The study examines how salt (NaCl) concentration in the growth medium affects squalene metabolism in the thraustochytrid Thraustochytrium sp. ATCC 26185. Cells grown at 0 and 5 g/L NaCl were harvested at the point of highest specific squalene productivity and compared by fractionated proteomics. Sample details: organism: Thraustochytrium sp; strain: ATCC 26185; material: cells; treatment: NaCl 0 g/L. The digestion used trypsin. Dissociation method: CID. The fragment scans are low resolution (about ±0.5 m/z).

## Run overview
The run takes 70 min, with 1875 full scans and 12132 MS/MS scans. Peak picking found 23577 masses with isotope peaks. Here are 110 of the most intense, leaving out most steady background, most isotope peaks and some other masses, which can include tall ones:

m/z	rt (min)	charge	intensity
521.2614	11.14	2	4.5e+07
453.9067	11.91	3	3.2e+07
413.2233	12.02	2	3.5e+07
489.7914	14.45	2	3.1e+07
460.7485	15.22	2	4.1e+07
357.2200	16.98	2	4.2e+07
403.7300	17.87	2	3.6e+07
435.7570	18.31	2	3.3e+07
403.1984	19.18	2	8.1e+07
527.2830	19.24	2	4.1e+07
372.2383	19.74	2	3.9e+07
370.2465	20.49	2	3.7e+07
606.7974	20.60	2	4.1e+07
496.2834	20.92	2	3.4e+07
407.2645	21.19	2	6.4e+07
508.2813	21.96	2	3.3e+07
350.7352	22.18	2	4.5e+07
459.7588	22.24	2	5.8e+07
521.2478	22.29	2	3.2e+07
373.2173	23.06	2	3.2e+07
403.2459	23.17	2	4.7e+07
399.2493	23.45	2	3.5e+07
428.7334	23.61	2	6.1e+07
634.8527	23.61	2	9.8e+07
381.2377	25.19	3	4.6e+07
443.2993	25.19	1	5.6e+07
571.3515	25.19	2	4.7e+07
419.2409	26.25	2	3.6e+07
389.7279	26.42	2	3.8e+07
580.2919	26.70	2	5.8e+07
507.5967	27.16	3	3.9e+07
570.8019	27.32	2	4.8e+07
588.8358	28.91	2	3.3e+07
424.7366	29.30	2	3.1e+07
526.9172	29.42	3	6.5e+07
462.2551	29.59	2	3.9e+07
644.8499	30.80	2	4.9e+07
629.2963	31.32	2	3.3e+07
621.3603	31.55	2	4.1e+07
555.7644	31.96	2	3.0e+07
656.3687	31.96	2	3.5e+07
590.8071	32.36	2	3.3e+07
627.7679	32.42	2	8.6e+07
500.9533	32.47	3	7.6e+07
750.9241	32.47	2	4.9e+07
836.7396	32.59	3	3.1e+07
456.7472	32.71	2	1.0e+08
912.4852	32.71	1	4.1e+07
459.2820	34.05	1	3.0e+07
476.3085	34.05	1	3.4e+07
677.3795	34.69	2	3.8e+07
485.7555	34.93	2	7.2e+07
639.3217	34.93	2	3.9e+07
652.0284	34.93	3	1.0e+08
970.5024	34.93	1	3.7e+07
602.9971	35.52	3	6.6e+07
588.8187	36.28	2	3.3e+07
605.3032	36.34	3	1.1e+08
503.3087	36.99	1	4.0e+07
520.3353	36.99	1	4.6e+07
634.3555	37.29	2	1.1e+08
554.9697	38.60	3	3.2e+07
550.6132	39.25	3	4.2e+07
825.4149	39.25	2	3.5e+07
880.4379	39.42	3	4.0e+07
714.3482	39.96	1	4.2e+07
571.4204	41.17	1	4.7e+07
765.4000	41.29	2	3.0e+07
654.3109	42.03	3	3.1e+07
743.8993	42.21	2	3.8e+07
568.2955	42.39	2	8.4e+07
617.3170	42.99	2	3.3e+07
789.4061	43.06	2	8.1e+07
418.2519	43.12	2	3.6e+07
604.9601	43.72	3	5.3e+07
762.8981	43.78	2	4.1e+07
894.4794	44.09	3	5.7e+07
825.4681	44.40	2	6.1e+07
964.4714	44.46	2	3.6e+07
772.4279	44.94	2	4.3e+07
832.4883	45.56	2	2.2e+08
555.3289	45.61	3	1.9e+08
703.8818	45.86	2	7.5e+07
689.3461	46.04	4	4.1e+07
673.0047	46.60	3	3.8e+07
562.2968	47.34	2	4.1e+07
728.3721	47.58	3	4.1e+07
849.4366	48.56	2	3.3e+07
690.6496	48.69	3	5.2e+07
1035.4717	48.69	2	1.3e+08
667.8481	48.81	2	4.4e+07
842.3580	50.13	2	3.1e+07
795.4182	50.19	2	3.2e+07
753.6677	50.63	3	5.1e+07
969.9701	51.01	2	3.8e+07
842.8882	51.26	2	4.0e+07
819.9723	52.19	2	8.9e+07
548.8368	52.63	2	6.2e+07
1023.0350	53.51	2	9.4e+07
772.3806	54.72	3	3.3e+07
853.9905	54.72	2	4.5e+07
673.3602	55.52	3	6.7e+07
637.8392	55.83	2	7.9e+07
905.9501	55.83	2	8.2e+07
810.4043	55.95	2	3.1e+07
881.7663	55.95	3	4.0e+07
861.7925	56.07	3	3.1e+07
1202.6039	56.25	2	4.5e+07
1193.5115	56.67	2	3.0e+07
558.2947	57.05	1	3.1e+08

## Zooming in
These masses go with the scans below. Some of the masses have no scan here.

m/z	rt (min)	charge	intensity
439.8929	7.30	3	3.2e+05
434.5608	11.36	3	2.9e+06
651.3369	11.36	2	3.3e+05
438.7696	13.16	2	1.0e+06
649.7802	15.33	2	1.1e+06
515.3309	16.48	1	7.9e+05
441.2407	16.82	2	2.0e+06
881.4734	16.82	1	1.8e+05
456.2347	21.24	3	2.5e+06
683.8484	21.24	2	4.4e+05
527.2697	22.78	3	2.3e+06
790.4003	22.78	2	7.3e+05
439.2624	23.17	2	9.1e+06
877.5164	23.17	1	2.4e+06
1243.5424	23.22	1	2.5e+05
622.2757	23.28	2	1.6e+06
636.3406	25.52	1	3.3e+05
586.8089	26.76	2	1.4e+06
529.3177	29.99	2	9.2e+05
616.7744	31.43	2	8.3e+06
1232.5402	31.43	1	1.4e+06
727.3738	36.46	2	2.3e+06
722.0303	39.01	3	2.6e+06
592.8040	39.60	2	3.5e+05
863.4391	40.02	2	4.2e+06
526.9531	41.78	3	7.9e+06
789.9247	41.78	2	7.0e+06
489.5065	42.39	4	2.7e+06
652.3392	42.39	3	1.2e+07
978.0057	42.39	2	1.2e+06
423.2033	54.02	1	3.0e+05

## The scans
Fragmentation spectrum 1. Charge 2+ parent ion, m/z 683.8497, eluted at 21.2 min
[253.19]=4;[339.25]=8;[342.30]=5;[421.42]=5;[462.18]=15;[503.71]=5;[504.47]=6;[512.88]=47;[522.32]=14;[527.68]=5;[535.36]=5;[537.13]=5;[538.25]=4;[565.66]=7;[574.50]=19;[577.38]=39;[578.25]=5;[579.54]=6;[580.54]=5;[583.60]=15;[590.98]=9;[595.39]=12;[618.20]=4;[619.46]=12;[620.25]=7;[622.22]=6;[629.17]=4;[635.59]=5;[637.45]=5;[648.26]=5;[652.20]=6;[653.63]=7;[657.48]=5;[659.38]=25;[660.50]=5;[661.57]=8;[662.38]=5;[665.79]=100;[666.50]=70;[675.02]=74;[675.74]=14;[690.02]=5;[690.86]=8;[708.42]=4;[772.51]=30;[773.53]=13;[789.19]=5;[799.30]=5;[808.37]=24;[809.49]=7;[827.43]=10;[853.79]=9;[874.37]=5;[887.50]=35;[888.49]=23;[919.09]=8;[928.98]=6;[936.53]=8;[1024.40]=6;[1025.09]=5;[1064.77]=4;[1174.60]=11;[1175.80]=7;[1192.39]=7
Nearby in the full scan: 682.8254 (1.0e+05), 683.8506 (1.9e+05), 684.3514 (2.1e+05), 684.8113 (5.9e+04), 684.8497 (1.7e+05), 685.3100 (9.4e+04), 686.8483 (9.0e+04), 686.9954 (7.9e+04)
Interpretation: EGGVHDLHTFVR [near certain, 99%]
Labelled peaks:
421.42  y3
462.18  b5-H2O
512.88  y8 2+
522.32  y4
590.98  y10 2+
595.39  b6
619.46  y11 2+
659.38  y5
660.50  y5 M+1
675.02  p-H2O 2+
708.42  b7
772.51  y6
773.53  y6 M+1
827.43  b8-H2O
887.50  y7
888.49  y7 M+1
1174.60  b11-H2O

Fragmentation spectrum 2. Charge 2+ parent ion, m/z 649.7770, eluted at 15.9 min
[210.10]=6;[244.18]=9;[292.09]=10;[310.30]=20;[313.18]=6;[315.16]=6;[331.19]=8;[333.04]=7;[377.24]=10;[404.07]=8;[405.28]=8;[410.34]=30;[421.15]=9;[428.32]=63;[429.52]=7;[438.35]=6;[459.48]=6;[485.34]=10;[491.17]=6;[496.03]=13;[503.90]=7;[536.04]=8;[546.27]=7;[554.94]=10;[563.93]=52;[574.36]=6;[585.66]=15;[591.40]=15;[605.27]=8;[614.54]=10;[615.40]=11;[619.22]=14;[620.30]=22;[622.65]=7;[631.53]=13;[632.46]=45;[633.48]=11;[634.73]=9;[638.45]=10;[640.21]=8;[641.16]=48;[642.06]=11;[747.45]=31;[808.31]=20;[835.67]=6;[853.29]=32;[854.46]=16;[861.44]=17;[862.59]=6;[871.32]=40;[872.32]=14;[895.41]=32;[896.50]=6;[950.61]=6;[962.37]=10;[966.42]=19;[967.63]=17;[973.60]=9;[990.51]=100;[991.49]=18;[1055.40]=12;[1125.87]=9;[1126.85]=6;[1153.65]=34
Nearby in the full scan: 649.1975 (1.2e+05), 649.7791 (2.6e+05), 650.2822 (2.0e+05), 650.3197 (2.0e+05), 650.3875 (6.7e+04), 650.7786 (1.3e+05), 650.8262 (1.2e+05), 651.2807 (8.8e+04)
Interpretation: ATC[+57.0215]ASC[+57.0215]GYPSPK [near certain, 99%]
Labelled peaks:
244.18  y2
313.18  y3-H2O
315.16  b3-H2O
331.19  y3
333.04  b3
404.07  b4
410.34  y4-H2O
428.32  y4
429.52  y4 M+1
491.17  b5
554.94  y10-H2O 2+
563.93  y10 2+
574.36  y5-NH3
591.40  y5
605.27  y11-H2O 2+
614.54  y11 2+
641.16  p-H2O 2+
808.31  y7
853.29  b8-H2O
854.46  b8-H2O M+1
871.32  b8
872.32  b8 M+1
895.41  y8
896.50  y8 M+1
966.42  y9
1055.40  b10

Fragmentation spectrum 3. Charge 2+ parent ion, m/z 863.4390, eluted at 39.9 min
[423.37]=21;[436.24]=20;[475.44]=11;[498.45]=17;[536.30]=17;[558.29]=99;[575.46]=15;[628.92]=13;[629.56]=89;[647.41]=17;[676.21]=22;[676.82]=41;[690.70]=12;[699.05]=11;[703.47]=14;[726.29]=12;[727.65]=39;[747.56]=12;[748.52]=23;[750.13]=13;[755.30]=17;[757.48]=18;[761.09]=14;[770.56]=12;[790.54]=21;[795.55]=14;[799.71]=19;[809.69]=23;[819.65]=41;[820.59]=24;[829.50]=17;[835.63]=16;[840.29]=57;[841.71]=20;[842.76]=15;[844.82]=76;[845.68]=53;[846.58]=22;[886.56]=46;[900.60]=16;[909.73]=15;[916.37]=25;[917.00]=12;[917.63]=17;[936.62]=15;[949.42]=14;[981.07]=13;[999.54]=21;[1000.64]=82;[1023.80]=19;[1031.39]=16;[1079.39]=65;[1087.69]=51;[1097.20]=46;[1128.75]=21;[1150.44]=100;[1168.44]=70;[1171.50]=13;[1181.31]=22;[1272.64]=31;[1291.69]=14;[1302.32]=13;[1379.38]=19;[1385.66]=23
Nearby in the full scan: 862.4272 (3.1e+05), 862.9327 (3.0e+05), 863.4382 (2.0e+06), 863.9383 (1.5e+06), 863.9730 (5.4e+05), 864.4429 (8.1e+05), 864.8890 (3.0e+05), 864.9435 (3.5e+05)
Interpretation: YAAEYEIGTVAPNSKL [near certain, 99%]
Labelled peaks:
558.29  y5
629.56  y6
829.50  y8
840.29  b7
886.56  y9
999.54  y10
1079.39  b10-H2O
1128.75  y11
1150.44  b11-H2O
1168.44  b11
1291.69  y12

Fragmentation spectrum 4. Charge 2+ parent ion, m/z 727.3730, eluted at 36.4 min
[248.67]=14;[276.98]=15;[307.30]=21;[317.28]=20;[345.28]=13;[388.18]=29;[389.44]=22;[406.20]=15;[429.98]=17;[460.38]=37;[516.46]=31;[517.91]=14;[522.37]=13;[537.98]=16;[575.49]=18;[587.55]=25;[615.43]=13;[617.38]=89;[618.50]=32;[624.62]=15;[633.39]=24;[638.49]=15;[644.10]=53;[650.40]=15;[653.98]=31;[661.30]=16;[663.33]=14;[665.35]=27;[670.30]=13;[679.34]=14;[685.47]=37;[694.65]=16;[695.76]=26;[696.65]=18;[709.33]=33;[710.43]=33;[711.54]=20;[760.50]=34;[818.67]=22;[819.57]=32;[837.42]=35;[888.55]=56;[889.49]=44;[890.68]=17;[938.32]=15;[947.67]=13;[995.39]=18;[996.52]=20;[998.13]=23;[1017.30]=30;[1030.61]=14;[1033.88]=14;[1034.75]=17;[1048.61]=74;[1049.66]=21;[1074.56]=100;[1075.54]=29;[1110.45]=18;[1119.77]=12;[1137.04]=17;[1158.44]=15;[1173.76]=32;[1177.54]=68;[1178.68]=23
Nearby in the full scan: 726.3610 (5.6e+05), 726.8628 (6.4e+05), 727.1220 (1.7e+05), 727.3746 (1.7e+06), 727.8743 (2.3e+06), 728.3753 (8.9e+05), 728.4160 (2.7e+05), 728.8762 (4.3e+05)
Interpretation: YLEC[+57.0215]SALTQAGLK [near certain, 99%]
Labelled peaks:
317.28  y3
388.18  b3-H2O
406.20  b3
516.46  y5
617.38  y6
618.50  y6 M+1
837.42  b7
888.55  y9
938.32  b8
1030.61  y10-H2O
1048.61  y10
1049.66  y10 M+1
1177.54  y11
1178.68  y11 M+1

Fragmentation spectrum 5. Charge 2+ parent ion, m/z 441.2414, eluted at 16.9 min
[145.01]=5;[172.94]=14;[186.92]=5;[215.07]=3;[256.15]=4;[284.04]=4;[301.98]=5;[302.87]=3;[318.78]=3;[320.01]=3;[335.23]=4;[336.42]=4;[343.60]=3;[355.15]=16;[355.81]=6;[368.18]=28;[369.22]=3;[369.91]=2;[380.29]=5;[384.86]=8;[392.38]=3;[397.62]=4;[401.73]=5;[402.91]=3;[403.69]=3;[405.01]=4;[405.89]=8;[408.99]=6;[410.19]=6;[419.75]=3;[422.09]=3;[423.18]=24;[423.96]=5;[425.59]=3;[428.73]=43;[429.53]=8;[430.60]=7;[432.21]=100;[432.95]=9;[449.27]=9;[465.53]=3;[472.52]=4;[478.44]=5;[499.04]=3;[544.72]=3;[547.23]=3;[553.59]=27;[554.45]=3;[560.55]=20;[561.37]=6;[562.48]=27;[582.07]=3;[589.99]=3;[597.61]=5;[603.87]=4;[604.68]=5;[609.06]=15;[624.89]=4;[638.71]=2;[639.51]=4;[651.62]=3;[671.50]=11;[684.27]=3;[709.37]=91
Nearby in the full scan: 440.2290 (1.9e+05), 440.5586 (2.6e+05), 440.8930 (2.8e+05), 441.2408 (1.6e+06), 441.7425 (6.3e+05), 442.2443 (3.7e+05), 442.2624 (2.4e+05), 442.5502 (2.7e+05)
Interpretation: ATFLNTSK [near certain, 98%]
Labelled peaks:
145.01  a2
172.94  b2
320.01  b3
335.23  y3
355.15  y6 2+
432.21  p-H2O 2+
449.27  y4
547.23  b5
562.48  y5
709.37  y6

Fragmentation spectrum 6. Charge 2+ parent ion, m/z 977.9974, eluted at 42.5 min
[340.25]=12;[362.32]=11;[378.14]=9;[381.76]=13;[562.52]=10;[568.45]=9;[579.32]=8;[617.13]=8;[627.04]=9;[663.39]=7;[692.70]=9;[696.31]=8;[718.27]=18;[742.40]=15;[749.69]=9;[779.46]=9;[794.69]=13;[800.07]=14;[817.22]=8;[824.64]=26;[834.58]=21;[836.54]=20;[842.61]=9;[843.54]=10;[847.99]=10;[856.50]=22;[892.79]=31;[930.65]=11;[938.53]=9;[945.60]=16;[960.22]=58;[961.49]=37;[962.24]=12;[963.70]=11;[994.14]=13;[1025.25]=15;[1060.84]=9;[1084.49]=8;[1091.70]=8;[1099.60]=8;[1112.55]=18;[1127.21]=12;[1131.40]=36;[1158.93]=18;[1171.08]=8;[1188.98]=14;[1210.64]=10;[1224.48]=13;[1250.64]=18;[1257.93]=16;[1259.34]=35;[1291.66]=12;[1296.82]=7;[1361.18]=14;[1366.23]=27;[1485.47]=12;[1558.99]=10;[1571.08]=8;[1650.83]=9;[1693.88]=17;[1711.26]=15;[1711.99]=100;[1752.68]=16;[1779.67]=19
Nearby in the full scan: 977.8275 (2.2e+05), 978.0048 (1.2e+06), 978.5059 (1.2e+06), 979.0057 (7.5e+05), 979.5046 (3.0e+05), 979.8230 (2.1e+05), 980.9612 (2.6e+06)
Interpretation: DATEAFDMLHKPEIIPK [very likely, 90%]
Labelled peaks:
340.25  y3-NH3
617.13  b6-H2O
696.31  y6
800.07  b14 2+
824.64  y7
834.58  y14 2+
856.50  b15 2+
961.49  y8
1131.40  b10
1259.34  b11
1485.47  b13
1650.83  y14-NH3
1693.88  b15-H2O
1711.99  b15

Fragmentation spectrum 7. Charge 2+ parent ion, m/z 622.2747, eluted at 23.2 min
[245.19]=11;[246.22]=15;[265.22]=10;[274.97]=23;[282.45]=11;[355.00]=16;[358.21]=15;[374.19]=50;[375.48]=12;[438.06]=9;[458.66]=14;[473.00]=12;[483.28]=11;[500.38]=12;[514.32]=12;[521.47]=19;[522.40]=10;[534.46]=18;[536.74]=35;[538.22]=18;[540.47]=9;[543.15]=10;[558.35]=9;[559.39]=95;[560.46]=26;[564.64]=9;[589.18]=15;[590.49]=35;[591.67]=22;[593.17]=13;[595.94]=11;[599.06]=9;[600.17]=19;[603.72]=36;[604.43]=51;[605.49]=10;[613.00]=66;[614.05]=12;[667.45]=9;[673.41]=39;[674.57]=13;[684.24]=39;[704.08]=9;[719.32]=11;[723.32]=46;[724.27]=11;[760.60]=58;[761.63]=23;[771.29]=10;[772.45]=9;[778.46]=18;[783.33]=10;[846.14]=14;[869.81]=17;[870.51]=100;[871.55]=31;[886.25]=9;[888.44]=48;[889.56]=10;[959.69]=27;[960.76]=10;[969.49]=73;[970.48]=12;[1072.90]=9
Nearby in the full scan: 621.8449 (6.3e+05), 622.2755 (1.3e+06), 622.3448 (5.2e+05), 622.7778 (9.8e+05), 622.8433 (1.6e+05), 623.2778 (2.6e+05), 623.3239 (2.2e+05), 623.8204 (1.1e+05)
Interpretation: NC[+57.0215]VFYSDPNK [near certain, 99%]
Labelled peaks:
274.97  b2
358.21  y3
374.19  b3
613.00  p-H2O 2+
684.24  b5
723.32  y6
724.27  y6 M+1
771.29  b6
870.51  y7
871.55  y7 M+1
886.25  b7
969.49  y8
970.48  y8 M+1

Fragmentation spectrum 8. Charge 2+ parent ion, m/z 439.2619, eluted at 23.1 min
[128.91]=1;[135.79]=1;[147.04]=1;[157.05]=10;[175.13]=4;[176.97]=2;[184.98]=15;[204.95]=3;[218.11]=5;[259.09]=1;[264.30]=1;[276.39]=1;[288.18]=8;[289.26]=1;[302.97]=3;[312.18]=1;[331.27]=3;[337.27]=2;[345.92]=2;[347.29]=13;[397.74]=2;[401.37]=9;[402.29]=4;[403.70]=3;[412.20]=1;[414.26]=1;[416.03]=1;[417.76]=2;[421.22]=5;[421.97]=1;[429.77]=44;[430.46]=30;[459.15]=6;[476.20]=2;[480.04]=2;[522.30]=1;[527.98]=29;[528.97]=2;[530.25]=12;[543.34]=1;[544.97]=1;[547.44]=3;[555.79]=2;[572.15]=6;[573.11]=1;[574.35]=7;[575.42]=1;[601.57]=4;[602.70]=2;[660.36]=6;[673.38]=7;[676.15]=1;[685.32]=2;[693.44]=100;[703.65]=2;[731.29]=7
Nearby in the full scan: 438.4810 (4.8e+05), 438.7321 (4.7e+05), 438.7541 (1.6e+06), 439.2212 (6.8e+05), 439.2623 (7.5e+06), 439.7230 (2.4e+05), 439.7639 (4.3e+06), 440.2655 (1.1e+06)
Interpretation: ALYQALAK [near certain, 98%]
Labelled peaks:
157.05  a2
184.98  b2
218.11  y2
331.27  y3
347.29  y6 2+
403.70  y7 2+
429.77  p-H2O 2+
459.15  b4-NH3
476.20  b4
530.25  y5 or b5-NH3
547.44  b5
660.36  b6
693.44  y6
731.29  b7

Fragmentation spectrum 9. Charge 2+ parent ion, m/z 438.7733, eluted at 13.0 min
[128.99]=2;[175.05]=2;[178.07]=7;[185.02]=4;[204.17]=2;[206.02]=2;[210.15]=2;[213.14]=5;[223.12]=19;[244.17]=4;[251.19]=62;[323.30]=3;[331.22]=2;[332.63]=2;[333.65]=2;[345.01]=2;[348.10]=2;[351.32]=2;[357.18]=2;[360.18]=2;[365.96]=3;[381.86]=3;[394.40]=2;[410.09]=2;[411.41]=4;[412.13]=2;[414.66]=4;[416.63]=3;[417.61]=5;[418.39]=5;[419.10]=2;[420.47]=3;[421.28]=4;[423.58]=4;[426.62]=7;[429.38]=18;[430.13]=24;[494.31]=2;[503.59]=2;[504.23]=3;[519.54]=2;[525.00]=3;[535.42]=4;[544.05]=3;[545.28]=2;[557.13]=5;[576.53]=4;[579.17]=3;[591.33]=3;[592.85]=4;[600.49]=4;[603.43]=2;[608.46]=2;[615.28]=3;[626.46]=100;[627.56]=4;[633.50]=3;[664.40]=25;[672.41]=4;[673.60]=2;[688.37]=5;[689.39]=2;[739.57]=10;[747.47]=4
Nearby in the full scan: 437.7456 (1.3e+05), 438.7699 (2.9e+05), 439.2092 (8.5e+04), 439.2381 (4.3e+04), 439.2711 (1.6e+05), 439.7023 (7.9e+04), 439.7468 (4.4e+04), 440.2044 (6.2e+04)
Interpretation: HLPVVSPK [near certain, 99%]
Labelled peaks:
223.12  a2
244.17  y2
251.19  b2
429.38  b4-H2O
608.46  y6-H2O
626.46  y6
627.56  y6 M+1
633.50  b6
739.57  y7

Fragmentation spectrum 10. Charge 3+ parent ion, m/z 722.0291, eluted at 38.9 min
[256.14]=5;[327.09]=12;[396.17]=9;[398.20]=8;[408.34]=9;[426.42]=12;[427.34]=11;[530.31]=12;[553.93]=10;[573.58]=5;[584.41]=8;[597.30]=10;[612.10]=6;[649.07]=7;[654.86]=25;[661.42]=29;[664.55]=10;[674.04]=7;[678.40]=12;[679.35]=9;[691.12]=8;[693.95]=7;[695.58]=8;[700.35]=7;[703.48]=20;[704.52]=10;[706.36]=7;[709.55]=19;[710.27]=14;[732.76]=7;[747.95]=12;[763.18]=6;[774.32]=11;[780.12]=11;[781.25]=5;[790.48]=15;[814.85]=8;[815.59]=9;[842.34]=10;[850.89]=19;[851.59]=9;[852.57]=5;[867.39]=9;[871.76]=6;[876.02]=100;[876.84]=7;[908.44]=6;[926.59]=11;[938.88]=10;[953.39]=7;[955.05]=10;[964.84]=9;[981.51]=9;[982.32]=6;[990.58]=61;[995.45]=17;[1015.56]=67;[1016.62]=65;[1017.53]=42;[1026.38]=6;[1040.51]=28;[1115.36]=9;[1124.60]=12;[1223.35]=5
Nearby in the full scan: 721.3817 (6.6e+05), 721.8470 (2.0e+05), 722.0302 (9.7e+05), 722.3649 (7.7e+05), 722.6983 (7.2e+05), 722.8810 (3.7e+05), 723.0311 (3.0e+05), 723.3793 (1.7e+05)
Interpretation: LAAGTPEADKAVSYEMNQIR [near certain, 99%]
Labelled peaks:
256.14  b3
396.17  b5-H2O or y6 2+
398.20  y3-H2O
530.31  y4
553.93  b12-H2O 2+
584.41  y15 3+
661.42  y5
763.18  y13 2+
790.48  y6
876.02  y15 2+
926.59  y16 2+
938.88  b18 2+
953.39  y7
955.05  y17 2+
981.51  y18-H2O 2+
990.58  y18 2+
995.45  b19 2+
1040.51  y8
1124.60  b12

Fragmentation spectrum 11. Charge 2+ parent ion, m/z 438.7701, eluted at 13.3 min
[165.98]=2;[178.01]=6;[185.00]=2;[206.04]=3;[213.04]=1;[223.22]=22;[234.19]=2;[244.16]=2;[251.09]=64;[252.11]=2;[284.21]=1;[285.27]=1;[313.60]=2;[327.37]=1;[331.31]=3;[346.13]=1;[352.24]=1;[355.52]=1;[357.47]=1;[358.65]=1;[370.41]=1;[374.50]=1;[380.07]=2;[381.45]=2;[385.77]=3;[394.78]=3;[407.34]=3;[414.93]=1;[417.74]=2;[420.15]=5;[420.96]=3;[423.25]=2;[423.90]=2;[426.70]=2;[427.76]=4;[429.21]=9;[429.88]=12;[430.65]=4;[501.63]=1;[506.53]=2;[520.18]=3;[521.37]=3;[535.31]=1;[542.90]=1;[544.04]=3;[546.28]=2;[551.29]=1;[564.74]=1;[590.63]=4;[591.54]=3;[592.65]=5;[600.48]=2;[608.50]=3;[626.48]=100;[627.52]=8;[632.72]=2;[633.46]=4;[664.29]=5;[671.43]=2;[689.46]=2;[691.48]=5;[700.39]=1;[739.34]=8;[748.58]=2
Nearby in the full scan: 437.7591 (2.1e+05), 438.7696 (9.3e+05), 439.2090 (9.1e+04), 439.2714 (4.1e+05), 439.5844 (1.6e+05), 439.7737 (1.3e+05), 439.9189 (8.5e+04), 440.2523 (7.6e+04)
The same precursor as scan 9 and at about the same time. Shared peaks include scan 9's b2, b6, y2, y6 and y7.
Interpretation: HLPVVSPK [very likely, 95%]
Labelled peaks:
223.22  a2
244.16  y2
251.09  b2
331.31  y3
429.21  b4-H2O
429.88  p-H2O 2+
546.28  b5
608.50  y6-H2O
626.48  y6
627.52  y6 M+1
633.46  b6
739.34  y7

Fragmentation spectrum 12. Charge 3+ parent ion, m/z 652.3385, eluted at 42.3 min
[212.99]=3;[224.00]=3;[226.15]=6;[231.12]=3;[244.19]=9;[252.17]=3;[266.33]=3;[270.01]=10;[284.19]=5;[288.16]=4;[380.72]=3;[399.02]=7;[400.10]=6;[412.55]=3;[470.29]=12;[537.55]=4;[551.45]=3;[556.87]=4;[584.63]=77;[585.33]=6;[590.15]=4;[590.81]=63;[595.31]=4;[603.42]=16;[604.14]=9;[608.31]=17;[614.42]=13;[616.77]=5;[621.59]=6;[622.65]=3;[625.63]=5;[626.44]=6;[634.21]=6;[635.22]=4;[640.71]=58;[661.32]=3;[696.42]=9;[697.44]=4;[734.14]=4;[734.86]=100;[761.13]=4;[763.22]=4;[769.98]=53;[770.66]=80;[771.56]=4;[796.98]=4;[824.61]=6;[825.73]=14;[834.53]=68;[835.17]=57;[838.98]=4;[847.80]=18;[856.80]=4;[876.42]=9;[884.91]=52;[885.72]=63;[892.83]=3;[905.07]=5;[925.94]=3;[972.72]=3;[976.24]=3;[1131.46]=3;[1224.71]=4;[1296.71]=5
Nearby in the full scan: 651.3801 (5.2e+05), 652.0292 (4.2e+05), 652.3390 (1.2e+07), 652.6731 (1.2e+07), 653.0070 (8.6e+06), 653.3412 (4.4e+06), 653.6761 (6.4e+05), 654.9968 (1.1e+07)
The same neutral mass as scan 6, at another charge and at about the same time. The peaks in common include that scan's b10, y6, y7 and y14 2+.
Interpretation: DATEAFDMLHKPEIIPK [near certain, 99%]
Labelled peaks:
226.15  y2-H2O
244.19  y2
270.01  b3-H2O
288.16  b3
470.29  y4
590.81  y15 3+
603.42  y10 2+
614.42  y16 3+
696.42  y6
697.44  y6 M+1
734.86  y12 2+
769.98  y13 2+
824.61  y7
825.73  y14-H2O 2+
834.53  y14 2+
847.80  b15-H2O 2+ or b15-NH3 2+
876.42  y15-NH3 2+ or y15-H2O 2+
884.91  y15 2+
905.07  b16 2+
1131.46  b10

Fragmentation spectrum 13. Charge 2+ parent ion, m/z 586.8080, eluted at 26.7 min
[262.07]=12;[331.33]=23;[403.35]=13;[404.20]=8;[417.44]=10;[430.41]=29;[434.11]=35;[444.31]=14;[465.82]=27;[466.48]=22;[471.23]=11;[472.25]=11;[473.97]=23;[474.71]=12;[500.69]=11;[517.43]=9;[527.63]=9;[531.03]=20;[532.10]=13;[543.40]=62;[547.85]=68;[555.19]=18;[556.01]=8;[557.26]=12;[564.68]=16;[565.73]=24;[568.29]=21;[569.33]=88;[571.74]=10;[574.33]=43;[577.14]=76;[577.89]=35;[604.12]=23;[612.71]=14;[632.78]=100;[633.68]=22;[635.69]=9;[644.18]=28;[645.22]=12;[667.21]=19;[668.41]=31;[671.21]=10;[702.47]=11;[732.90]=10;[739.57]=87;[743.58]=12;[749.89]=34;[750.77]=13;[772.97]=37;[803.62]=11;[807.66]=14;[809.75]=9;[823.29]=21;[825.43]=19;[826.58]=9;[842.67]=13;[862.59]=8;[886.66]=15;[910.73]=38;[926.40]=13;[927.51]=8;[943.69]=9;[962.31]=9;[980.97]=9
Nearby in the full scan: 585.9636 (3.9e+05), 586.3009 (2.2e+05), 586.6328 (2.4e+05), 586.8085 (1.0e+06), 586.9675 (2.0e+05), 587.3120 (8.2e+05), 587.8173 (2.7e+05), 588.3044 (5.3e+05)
Interpretation: DNGM[+15.9949]PVIVGVR [very likely, 85%]; or something else [long shot, 15%]
Labelled peaks:
331.33  y3
430.41  y4
434.11  b4
543.40  y5
577.89  p-H2O 2+
739.57  y7
743.58  b7
825.43  b8-NH3
826.58  b8-NH3 M+1
886.66  y8
943.69  y9

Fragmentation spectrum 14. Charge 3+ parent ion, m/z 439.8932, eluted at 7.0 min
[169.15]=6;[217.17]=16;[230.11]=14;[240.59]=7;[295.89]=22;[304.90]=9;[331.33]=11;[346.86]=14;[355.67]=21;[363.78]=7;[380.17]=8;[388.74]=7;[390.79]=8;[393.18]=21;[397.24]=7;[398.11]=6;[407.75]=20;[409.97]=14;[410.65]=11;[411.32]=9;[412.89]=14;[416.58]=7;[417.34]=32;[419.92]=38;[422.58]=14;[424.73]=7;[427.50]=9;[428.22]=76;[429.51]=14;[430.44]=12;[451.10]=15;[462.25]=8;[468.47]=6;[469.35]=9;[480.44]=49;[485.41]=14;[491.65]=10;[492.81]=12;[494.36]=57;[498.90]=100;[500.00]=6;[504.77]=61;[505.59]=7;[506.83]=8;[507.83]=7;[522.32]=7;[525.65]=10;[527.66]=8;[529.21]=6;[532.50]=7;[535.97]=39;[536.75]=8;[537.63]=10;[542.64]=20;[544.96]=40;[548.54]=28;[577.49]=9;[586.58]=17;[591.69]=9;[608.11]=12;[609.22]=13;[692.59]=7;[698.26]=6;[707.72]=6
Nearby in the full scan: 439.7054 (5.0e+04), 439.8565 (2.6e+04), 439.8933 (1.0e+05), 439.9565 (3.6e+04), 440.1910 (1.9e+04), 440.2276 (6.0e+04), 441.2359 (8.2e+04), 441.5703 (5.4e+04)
Interpretation: TKTPGPGAQSAM[+15.9949]R [near certain, 99%]
Labelled peaks:
230.11  b2
240.59  y4 2+
331.33  b3 or y6-H2O 2+
346.86  b8-H2O 2+
355.67  b8 2+
393.18  y3
417.34  y8 2+
419.92  b9 2+
428.22  b4
462.25  y4-H2O
485.41  b5 or y10-H2O 2+
494.36  y10 2+
498.90  b11 2+
544.96  y11 2+

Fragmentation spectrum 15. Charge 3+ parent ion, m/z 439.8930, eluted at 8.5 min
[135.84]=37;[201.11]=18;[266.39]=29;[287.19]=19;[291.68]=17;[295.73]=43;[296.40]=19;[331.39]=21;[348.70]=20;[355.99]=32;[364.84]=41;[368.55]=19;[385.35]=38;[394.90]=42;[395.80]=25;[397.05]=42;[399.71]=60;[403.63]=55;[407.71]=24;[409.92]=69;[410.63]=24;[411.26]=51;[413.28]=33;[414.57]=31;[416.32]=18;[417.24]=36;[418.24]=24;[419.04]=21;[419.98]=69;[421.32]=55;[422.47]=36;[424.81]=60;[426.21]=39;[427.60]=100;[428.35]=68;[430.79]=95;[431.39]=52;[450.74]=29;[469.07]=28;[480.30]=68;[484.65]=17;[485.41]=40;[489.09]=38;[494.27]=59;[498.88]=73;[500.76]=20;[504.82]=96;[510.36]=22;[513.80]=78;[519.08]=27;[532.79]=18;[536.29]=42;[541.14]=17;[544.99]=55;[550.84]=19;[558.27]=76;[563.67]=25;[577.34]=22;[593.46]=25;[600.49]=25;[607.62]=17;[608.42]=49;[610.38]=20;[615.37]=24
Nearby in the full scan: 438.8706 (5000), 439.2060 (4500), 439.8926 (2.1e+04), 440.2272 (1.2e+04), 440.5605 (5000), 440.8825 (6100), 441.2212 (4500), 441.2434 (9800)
Same precursor as scan 14, but 2 min later. Shared peaks include that scan's b8 2+, b9 2+, b11 2+, y8 2+, y10 2+ and y11 2+.
Interpretation: TKTPGPGAQSAM[+15.9949]R [near certain, 98%]
Labelled peaks:
291.68  b6 2+
331.39  b3
355.99  b8 2+
417.24  y8 2+
419.98  b9 2+
480.30  y4
485.41  b5
494.27  y10 2+
498.88  b11 2+
544.99  y11 2+
608.42  y5

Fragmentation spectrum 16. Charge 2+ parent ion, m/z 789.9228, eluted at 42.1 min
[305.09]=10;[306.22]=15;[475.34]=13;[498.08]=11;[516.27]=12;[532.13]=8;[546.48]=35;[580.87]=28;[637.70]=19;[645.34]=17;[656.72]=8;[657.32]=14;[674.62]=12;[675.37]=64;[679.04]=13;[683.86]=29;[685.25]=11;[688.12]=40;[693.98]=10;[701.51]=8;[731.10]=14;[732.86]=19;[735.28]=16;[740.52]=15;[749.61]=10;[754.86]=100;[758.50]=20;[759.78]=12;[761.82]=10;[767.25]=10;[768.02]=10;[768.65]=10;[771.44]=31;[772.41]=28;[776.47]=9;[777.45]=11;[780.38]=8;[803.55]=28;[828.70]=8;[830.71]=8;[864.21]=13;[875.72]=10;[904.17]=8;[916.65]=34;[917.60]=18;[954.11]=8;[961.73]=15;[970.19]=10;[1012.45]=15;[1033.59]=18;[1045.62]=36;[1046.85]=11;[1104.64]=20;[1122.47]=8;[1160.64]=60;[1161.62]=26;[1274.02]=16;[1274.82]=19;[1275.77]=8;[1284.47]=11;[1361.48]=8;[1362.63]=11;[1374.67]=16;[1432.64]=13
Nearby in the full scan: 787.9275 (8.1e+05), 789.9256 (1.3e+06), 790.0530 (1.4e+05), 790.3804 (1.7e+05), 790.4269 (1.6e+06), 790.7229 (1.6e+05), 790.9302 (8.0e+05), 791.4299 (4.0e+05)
Interpretation: GFTLDELKEAGISAK [near certain, 99%]
Labelled peaks:
306.22  b3
475.34  y5
516.27  b5-H2O
546.48  y6
580.87  y11 2+
645.34  b6-H2O
675.37  y7
688.12  y13 2+
758.50  b7-H2O
776.47  b7
803.55  y8
916.65  y9
917.60  y9 M+1
1033.59  b9
1045.62  y10
1104.64  b10
1160.64  y11
1274.82  b12
1275.77  b12 M+1
1374.67  y13

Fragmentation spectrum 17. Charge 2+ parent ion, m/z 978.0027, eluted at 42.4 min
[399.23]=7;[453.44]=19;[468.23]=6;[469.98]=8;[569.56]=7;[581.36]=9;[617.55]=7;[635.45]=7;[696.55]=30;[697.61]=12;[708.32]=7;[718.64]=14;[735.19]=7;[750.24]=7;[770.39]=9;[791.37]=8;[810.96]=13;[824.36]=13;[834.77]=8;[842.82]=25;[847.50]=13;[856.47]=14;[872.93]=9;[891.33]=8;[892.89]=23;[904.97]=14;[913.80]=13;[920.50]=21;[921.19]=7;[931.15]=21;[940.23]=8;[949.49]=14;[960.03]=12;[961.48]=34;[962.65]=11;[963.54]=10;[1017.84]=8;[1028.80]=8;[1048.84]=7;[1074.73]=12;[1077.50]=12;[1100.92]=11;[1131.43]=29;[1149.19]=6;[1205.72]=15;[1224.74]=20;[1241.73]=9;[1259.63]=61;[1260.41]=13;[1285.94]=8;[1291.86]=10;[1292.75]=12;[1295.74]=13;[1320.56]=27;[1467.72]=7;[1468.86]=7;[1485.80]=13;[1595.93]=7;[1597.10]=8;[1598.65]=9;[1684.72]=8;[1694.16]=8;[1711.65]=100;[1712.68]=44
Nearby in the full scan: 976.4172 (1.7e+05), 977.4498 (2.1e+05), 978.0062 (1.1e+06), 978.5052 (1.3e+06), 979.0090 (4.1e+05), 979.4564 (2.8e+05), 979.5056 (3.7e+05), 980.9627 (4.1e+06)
The same neutral mass as scan 12, in a different charge state and at about the same time. The peaks in common include scan 12's b10, b16 2+, y6, y7 and y14 2+.
Interpretation: DATEAFDMLHKPEIIPK [near certain, 99%]
Labelled peaks:
399.23  b4-H2O
469.98  b5-H2O
581.36  y5-H2O
635.45  b6
696.55  y6
697.61  y6 M+1
750.24  b7
824.36  y7
834.77  y14 2+
856.47  b15 2+
904.97  b16 2+
920.50  y16 2+
961.48  y8
962.65  y8 M+1
1074.73  y9
1131.43  b10
1205.72  y10
1259.63  b11
1320.56  y11
1485.80  b13
1598.65  b14
1711.65  b15
1712.68  b15 M+1

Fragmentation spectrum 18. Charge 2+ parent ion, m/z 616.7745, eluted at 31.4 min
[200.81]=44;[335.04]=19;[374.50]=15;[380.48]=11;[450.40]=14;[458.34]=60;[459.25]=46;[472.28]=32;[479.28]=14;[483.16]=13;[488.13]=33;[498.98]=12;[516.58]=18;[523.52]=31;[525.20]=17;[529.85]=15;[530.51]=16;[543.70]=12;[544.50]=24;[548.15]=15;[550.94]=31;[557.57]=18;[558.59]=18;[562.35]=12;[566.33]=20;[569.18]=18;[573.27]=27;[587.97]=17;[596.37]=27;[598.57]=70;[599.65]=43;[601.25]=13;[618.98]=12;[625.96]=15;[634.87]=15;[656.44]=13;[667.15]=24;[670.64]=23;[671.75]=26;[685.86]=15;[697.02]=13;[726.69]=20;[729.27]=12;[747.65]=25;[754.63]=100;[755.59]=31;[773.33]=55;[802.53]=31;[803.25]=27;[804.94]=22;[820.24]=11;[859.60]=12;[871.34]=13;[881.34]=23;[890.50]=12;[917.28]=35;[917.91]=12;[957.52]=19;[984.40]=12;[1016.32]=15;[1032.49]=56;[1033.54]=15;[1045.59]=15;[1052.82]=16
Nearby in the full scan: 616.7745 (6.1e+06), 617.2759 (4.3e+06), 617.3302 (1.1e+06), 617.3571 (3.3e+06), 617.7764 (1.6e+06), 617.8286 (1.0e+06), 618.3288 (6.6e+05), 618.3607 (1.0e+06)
Interpretation: SLDYSANFC[+57.0215]R [near certain, 99%]
Labelled peaks:
335.04  y2
479.28  b4
548.15  b5-H2O
566.33  b5
573.27  y9 2+
596.37  y4
667.15  y5
754.63  y6
755.59  y6 M+1
881.34  b8-NH3
917.28  y7
1032.49  y8
1033.54  y8 M+1

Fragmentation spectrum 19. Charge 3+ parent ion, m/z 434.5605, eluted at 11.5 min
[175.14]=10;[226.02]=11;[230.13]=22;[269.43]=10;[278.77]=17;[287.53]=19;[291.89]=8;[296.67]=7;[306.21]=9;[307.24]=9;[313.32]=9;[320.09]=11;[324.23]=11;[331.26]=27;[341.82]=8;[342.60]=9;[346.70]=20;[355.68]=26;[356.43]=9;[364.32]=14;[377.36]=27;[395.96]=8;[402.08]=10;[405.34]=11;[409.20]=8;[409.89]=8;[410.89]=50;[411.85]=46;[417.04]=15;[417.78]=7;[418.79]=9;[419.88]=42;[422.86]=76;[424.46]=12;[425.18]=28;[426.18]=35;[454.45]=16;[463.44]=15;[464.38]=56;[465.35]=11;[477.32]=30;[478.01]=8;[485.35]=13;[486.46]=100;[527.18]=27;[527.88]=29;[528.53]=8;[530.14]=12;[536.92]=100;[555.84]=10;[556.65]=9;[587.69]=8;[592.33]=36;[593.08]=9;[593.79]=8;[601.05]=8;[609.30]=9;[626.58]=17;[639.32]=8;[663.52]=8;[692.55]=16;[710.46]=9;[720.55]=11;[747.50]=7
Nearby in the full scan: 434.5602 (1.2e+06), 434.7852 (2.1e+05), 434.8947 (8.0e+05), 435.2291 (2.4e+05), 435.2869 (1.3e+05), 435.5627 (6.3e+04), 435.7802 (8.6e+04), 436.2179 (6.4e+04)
Compared with scan 15, this peptide measures about 16.00 Da lighter. The peaks in common include scan 15's b3, b5, b6 2+, b8 2+ and b9 2+. Moved by the same mass, divided by the ion's charge: scan 15's y4 to 464.38, y5 to 592.33, y8 2+ to 409.20, y10 2+ to 486.46, y11 2+ to 536.92.
Interpretation: TKTPGPGAQSAMR [near certain, 99%]
Labelled peaks:
175.14  y1
230.13  b2
291.89  b6 2+
296.67  y5 2+
306.21  y2
331.26  b3
355.68  b8 2+
377.36  y3
409.20  y8 2+
410.89  b9-H2O 2+
419.88  b9 2+
463.44  b10 2+
464.38  y4
465.35  y4 M+1
485.35  b5
486.46  y10 2+
536.92  y11 2+
592.33  y5
601.05  y12 2+
639.32  b7
663.52  y6
710.46  b8

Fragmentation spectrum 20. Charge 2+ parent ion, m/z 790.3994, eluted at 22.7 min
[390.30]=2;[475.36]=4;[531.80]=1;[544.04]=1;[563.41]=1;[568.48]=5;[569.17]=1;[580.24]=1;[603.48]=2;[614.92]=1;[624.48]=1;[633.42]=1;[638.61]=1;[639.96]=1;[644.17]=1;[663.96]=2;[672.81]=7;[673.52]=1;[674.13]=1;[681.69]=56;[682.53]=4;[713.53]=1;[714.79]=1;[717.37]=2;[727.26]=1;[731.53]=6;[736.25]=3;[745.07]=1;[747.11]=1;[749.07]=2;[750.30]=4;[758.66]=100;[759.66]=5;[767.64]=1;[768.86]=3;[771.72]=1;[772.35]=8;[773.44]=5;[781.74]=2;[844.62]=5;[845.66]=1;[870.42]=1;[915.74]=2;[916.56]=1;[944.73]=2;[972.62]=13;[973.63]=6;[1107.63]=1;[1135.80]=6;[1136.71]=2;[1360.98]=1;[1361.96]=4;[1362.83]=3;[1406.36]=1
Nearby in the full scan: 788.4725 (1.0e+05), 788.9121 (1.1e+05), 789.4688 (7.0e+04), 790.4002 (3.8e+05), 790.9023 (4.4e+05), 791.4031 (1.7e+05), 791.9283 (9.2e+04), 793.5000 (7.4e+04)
Interpretation: M[+15.9949]APEYGALQQATKR [near certain, 99%]
Labelled peaks:
475.36  y4
568.48  y10 2+
603.48  y5
681.69  y12 2+
731.53  y6
844.62  y7
845.66  y7 M+1
972.62  y9
973.63  y9 M+1
1135.80  y10
1136.71  y10 M+1
1361.96  y12
1362.83  y12 M+1

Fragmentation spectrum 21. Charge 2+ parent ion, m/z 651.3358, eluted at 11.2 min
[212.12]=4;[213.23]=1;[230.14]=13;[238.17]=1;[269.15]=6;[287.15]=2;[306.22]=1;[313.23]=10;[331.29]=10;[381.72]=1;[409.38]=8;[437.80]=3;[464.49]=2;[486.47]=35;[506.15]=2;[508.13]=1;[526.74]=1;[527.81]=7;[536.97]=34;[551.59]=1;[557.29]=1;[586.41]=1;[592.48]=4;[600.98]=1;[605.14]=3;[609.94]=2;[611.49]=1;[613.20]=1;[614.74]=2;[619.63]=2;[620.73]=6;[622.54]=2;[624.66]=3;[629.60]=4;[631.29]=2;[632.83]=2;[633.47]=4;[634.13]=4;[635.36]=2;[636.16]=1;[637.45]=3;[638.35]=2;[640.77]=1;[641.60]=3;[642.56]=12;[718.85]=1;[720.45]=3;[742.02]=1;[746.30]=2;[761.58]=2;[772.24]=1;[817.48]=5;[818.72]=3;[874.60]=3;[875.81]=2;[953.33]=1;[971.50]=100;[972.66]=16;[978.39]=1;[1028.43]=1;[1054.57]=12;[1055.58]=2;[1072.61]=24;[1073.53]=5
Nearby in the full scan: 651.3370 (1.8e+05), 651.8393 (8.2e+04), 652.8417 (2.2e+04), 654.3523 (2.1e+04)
The same neutral mass as scan 19, in a different charge state and at about the same time. Recurring here: that scan's b2, b3, y8 2+, y10 2+ and y11 2+.
Interpretation: TKTPGPGAQSAMR [near certain, 99%]
Labelled peaks:
212.12  b2-H2O
230.14  b2
313.23  b3-H2O
331.29  b3
409.38  y8 2+
437.80  y9 2+
486.47  y10 2+
527.81  y11-H2O 2+
536.97  y11 2+
642.56  p-H2O 2+
720.45  y7
817.48  y8
874.60  y9
971.50  y10
972.66  y10 M+1
1054.57  y11-H2O
1072.61  y11
1073.53  y11 M+1

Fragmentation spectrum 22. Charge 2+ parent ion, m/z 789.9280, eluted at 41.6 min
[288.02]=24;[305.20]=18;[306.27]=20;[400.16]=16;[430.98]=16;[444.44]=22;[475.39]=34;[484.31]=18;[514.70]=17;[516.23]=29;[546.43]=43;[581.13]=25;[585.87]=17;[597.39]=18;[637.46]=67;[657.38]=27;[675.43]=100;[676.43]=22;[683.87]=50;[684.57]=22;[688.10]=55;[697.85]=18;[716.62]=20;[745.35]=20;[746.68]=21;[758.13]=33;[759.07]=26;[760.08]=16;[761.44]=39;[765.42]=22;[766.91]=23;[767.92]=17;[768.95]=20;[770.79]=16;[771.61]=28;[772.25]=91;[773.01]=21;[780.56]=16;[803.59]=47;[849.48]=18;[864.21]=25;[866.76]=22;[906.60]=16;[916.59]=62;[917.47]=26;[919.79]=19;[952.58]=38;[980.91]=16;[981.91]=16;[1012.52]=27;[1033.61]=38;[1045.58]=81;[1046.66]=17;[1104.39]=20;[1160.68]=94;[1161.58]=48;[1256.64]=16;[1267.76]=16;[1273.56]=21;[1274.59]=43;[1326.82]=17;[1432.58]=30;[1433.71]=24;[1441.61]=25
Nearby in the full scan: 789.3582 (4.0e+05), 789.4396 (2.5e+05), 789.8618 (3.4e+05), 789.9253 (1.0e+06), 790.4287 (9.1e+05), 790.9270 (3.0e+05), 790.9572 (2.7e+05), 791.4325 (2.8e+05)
The same precursor as scan 16 and at about the same time. Shared peaks include that scan's y5, y6, y7, y8, y9, y10, y11 and y13 2+.
Interpretation: GFTLDELKEAGISAK [near certain, 99%]
Labelled peaks:
305.20  y3
306.27  b3
475.39  y5
516.23  b5-H2O
546.43  y6
637.46  y12 2+
657.38  y7-H2O
675.43  y7
676.43  y7 M+1
688.10  y13 2+
761.44  y14 2+
803.59  y8
916.59  y9
917.47  y9 M+1
1033.61  b9
1045.58  y10
1046.66  y10 M+1
1160.68  y11
1256.64  b12-H2O or y12-NH3
1274.59  b12

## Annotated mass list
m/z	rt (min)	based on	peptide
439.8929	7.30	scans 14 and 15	TKTPGPGAQSAM[+15.9949]R
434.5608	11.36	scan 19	TKTPGPGAQSAMR
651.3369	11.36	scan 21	TKTPGPGAQSAMR
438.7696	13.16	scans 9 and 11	HLPVVSPK
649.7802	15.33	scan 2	ATC[+57.0215]ASC[+57.0215]GYPSPK
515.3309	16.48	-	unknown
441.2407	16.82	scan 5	ATFLNTSK
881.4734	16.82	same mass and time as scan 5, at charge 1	ATFLNTSK
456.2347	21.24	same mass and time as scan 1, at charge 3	EGGVHDLHTFVR
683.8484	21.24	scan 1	EGGVHDLHTFVR
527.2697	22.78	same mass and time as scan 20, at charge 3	M[+15.9949]APEYGALQQATKR
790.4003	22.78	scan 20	M[+15.9949]APEYGALQQATKR
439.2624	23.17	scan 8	ALYQALAK
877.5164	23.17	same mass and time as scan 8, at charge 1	ALYQALAK
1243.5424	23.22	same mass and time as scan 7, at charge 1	NC[+57.0215]VFYSDPNK
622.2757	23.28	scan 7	NC[+57.0215]VFYSDPNK
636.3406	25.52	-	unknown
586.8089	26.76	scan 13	DNGM[+15.9949]PVIVGVR
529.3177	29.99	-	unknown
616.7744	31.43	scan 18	SLDYSANFC[+57.0215]R
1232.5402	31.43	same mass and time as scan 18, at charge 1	SLDYSANFC[+57.0215]R
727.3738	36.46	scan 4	YLEC[+57.0215]SALTQAGLK
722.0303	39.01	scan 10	LAAGTPEADKAVSYEMNQIR
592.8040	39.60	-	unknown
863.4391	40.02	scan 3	YAAEYEIGTVAPNSKL
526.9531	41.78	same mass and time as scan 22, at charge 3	GFTLDELKEAGISAK
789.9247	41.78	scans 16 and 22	GFTLDELKEAGISAK
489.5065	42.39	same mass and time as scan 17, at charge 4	DATEAFDMLHKPEIIPK
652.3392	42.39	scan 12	DATEAFDMLHKPEIIPK
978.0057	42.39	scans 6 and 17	DATEAFDMLHKPEIIPK
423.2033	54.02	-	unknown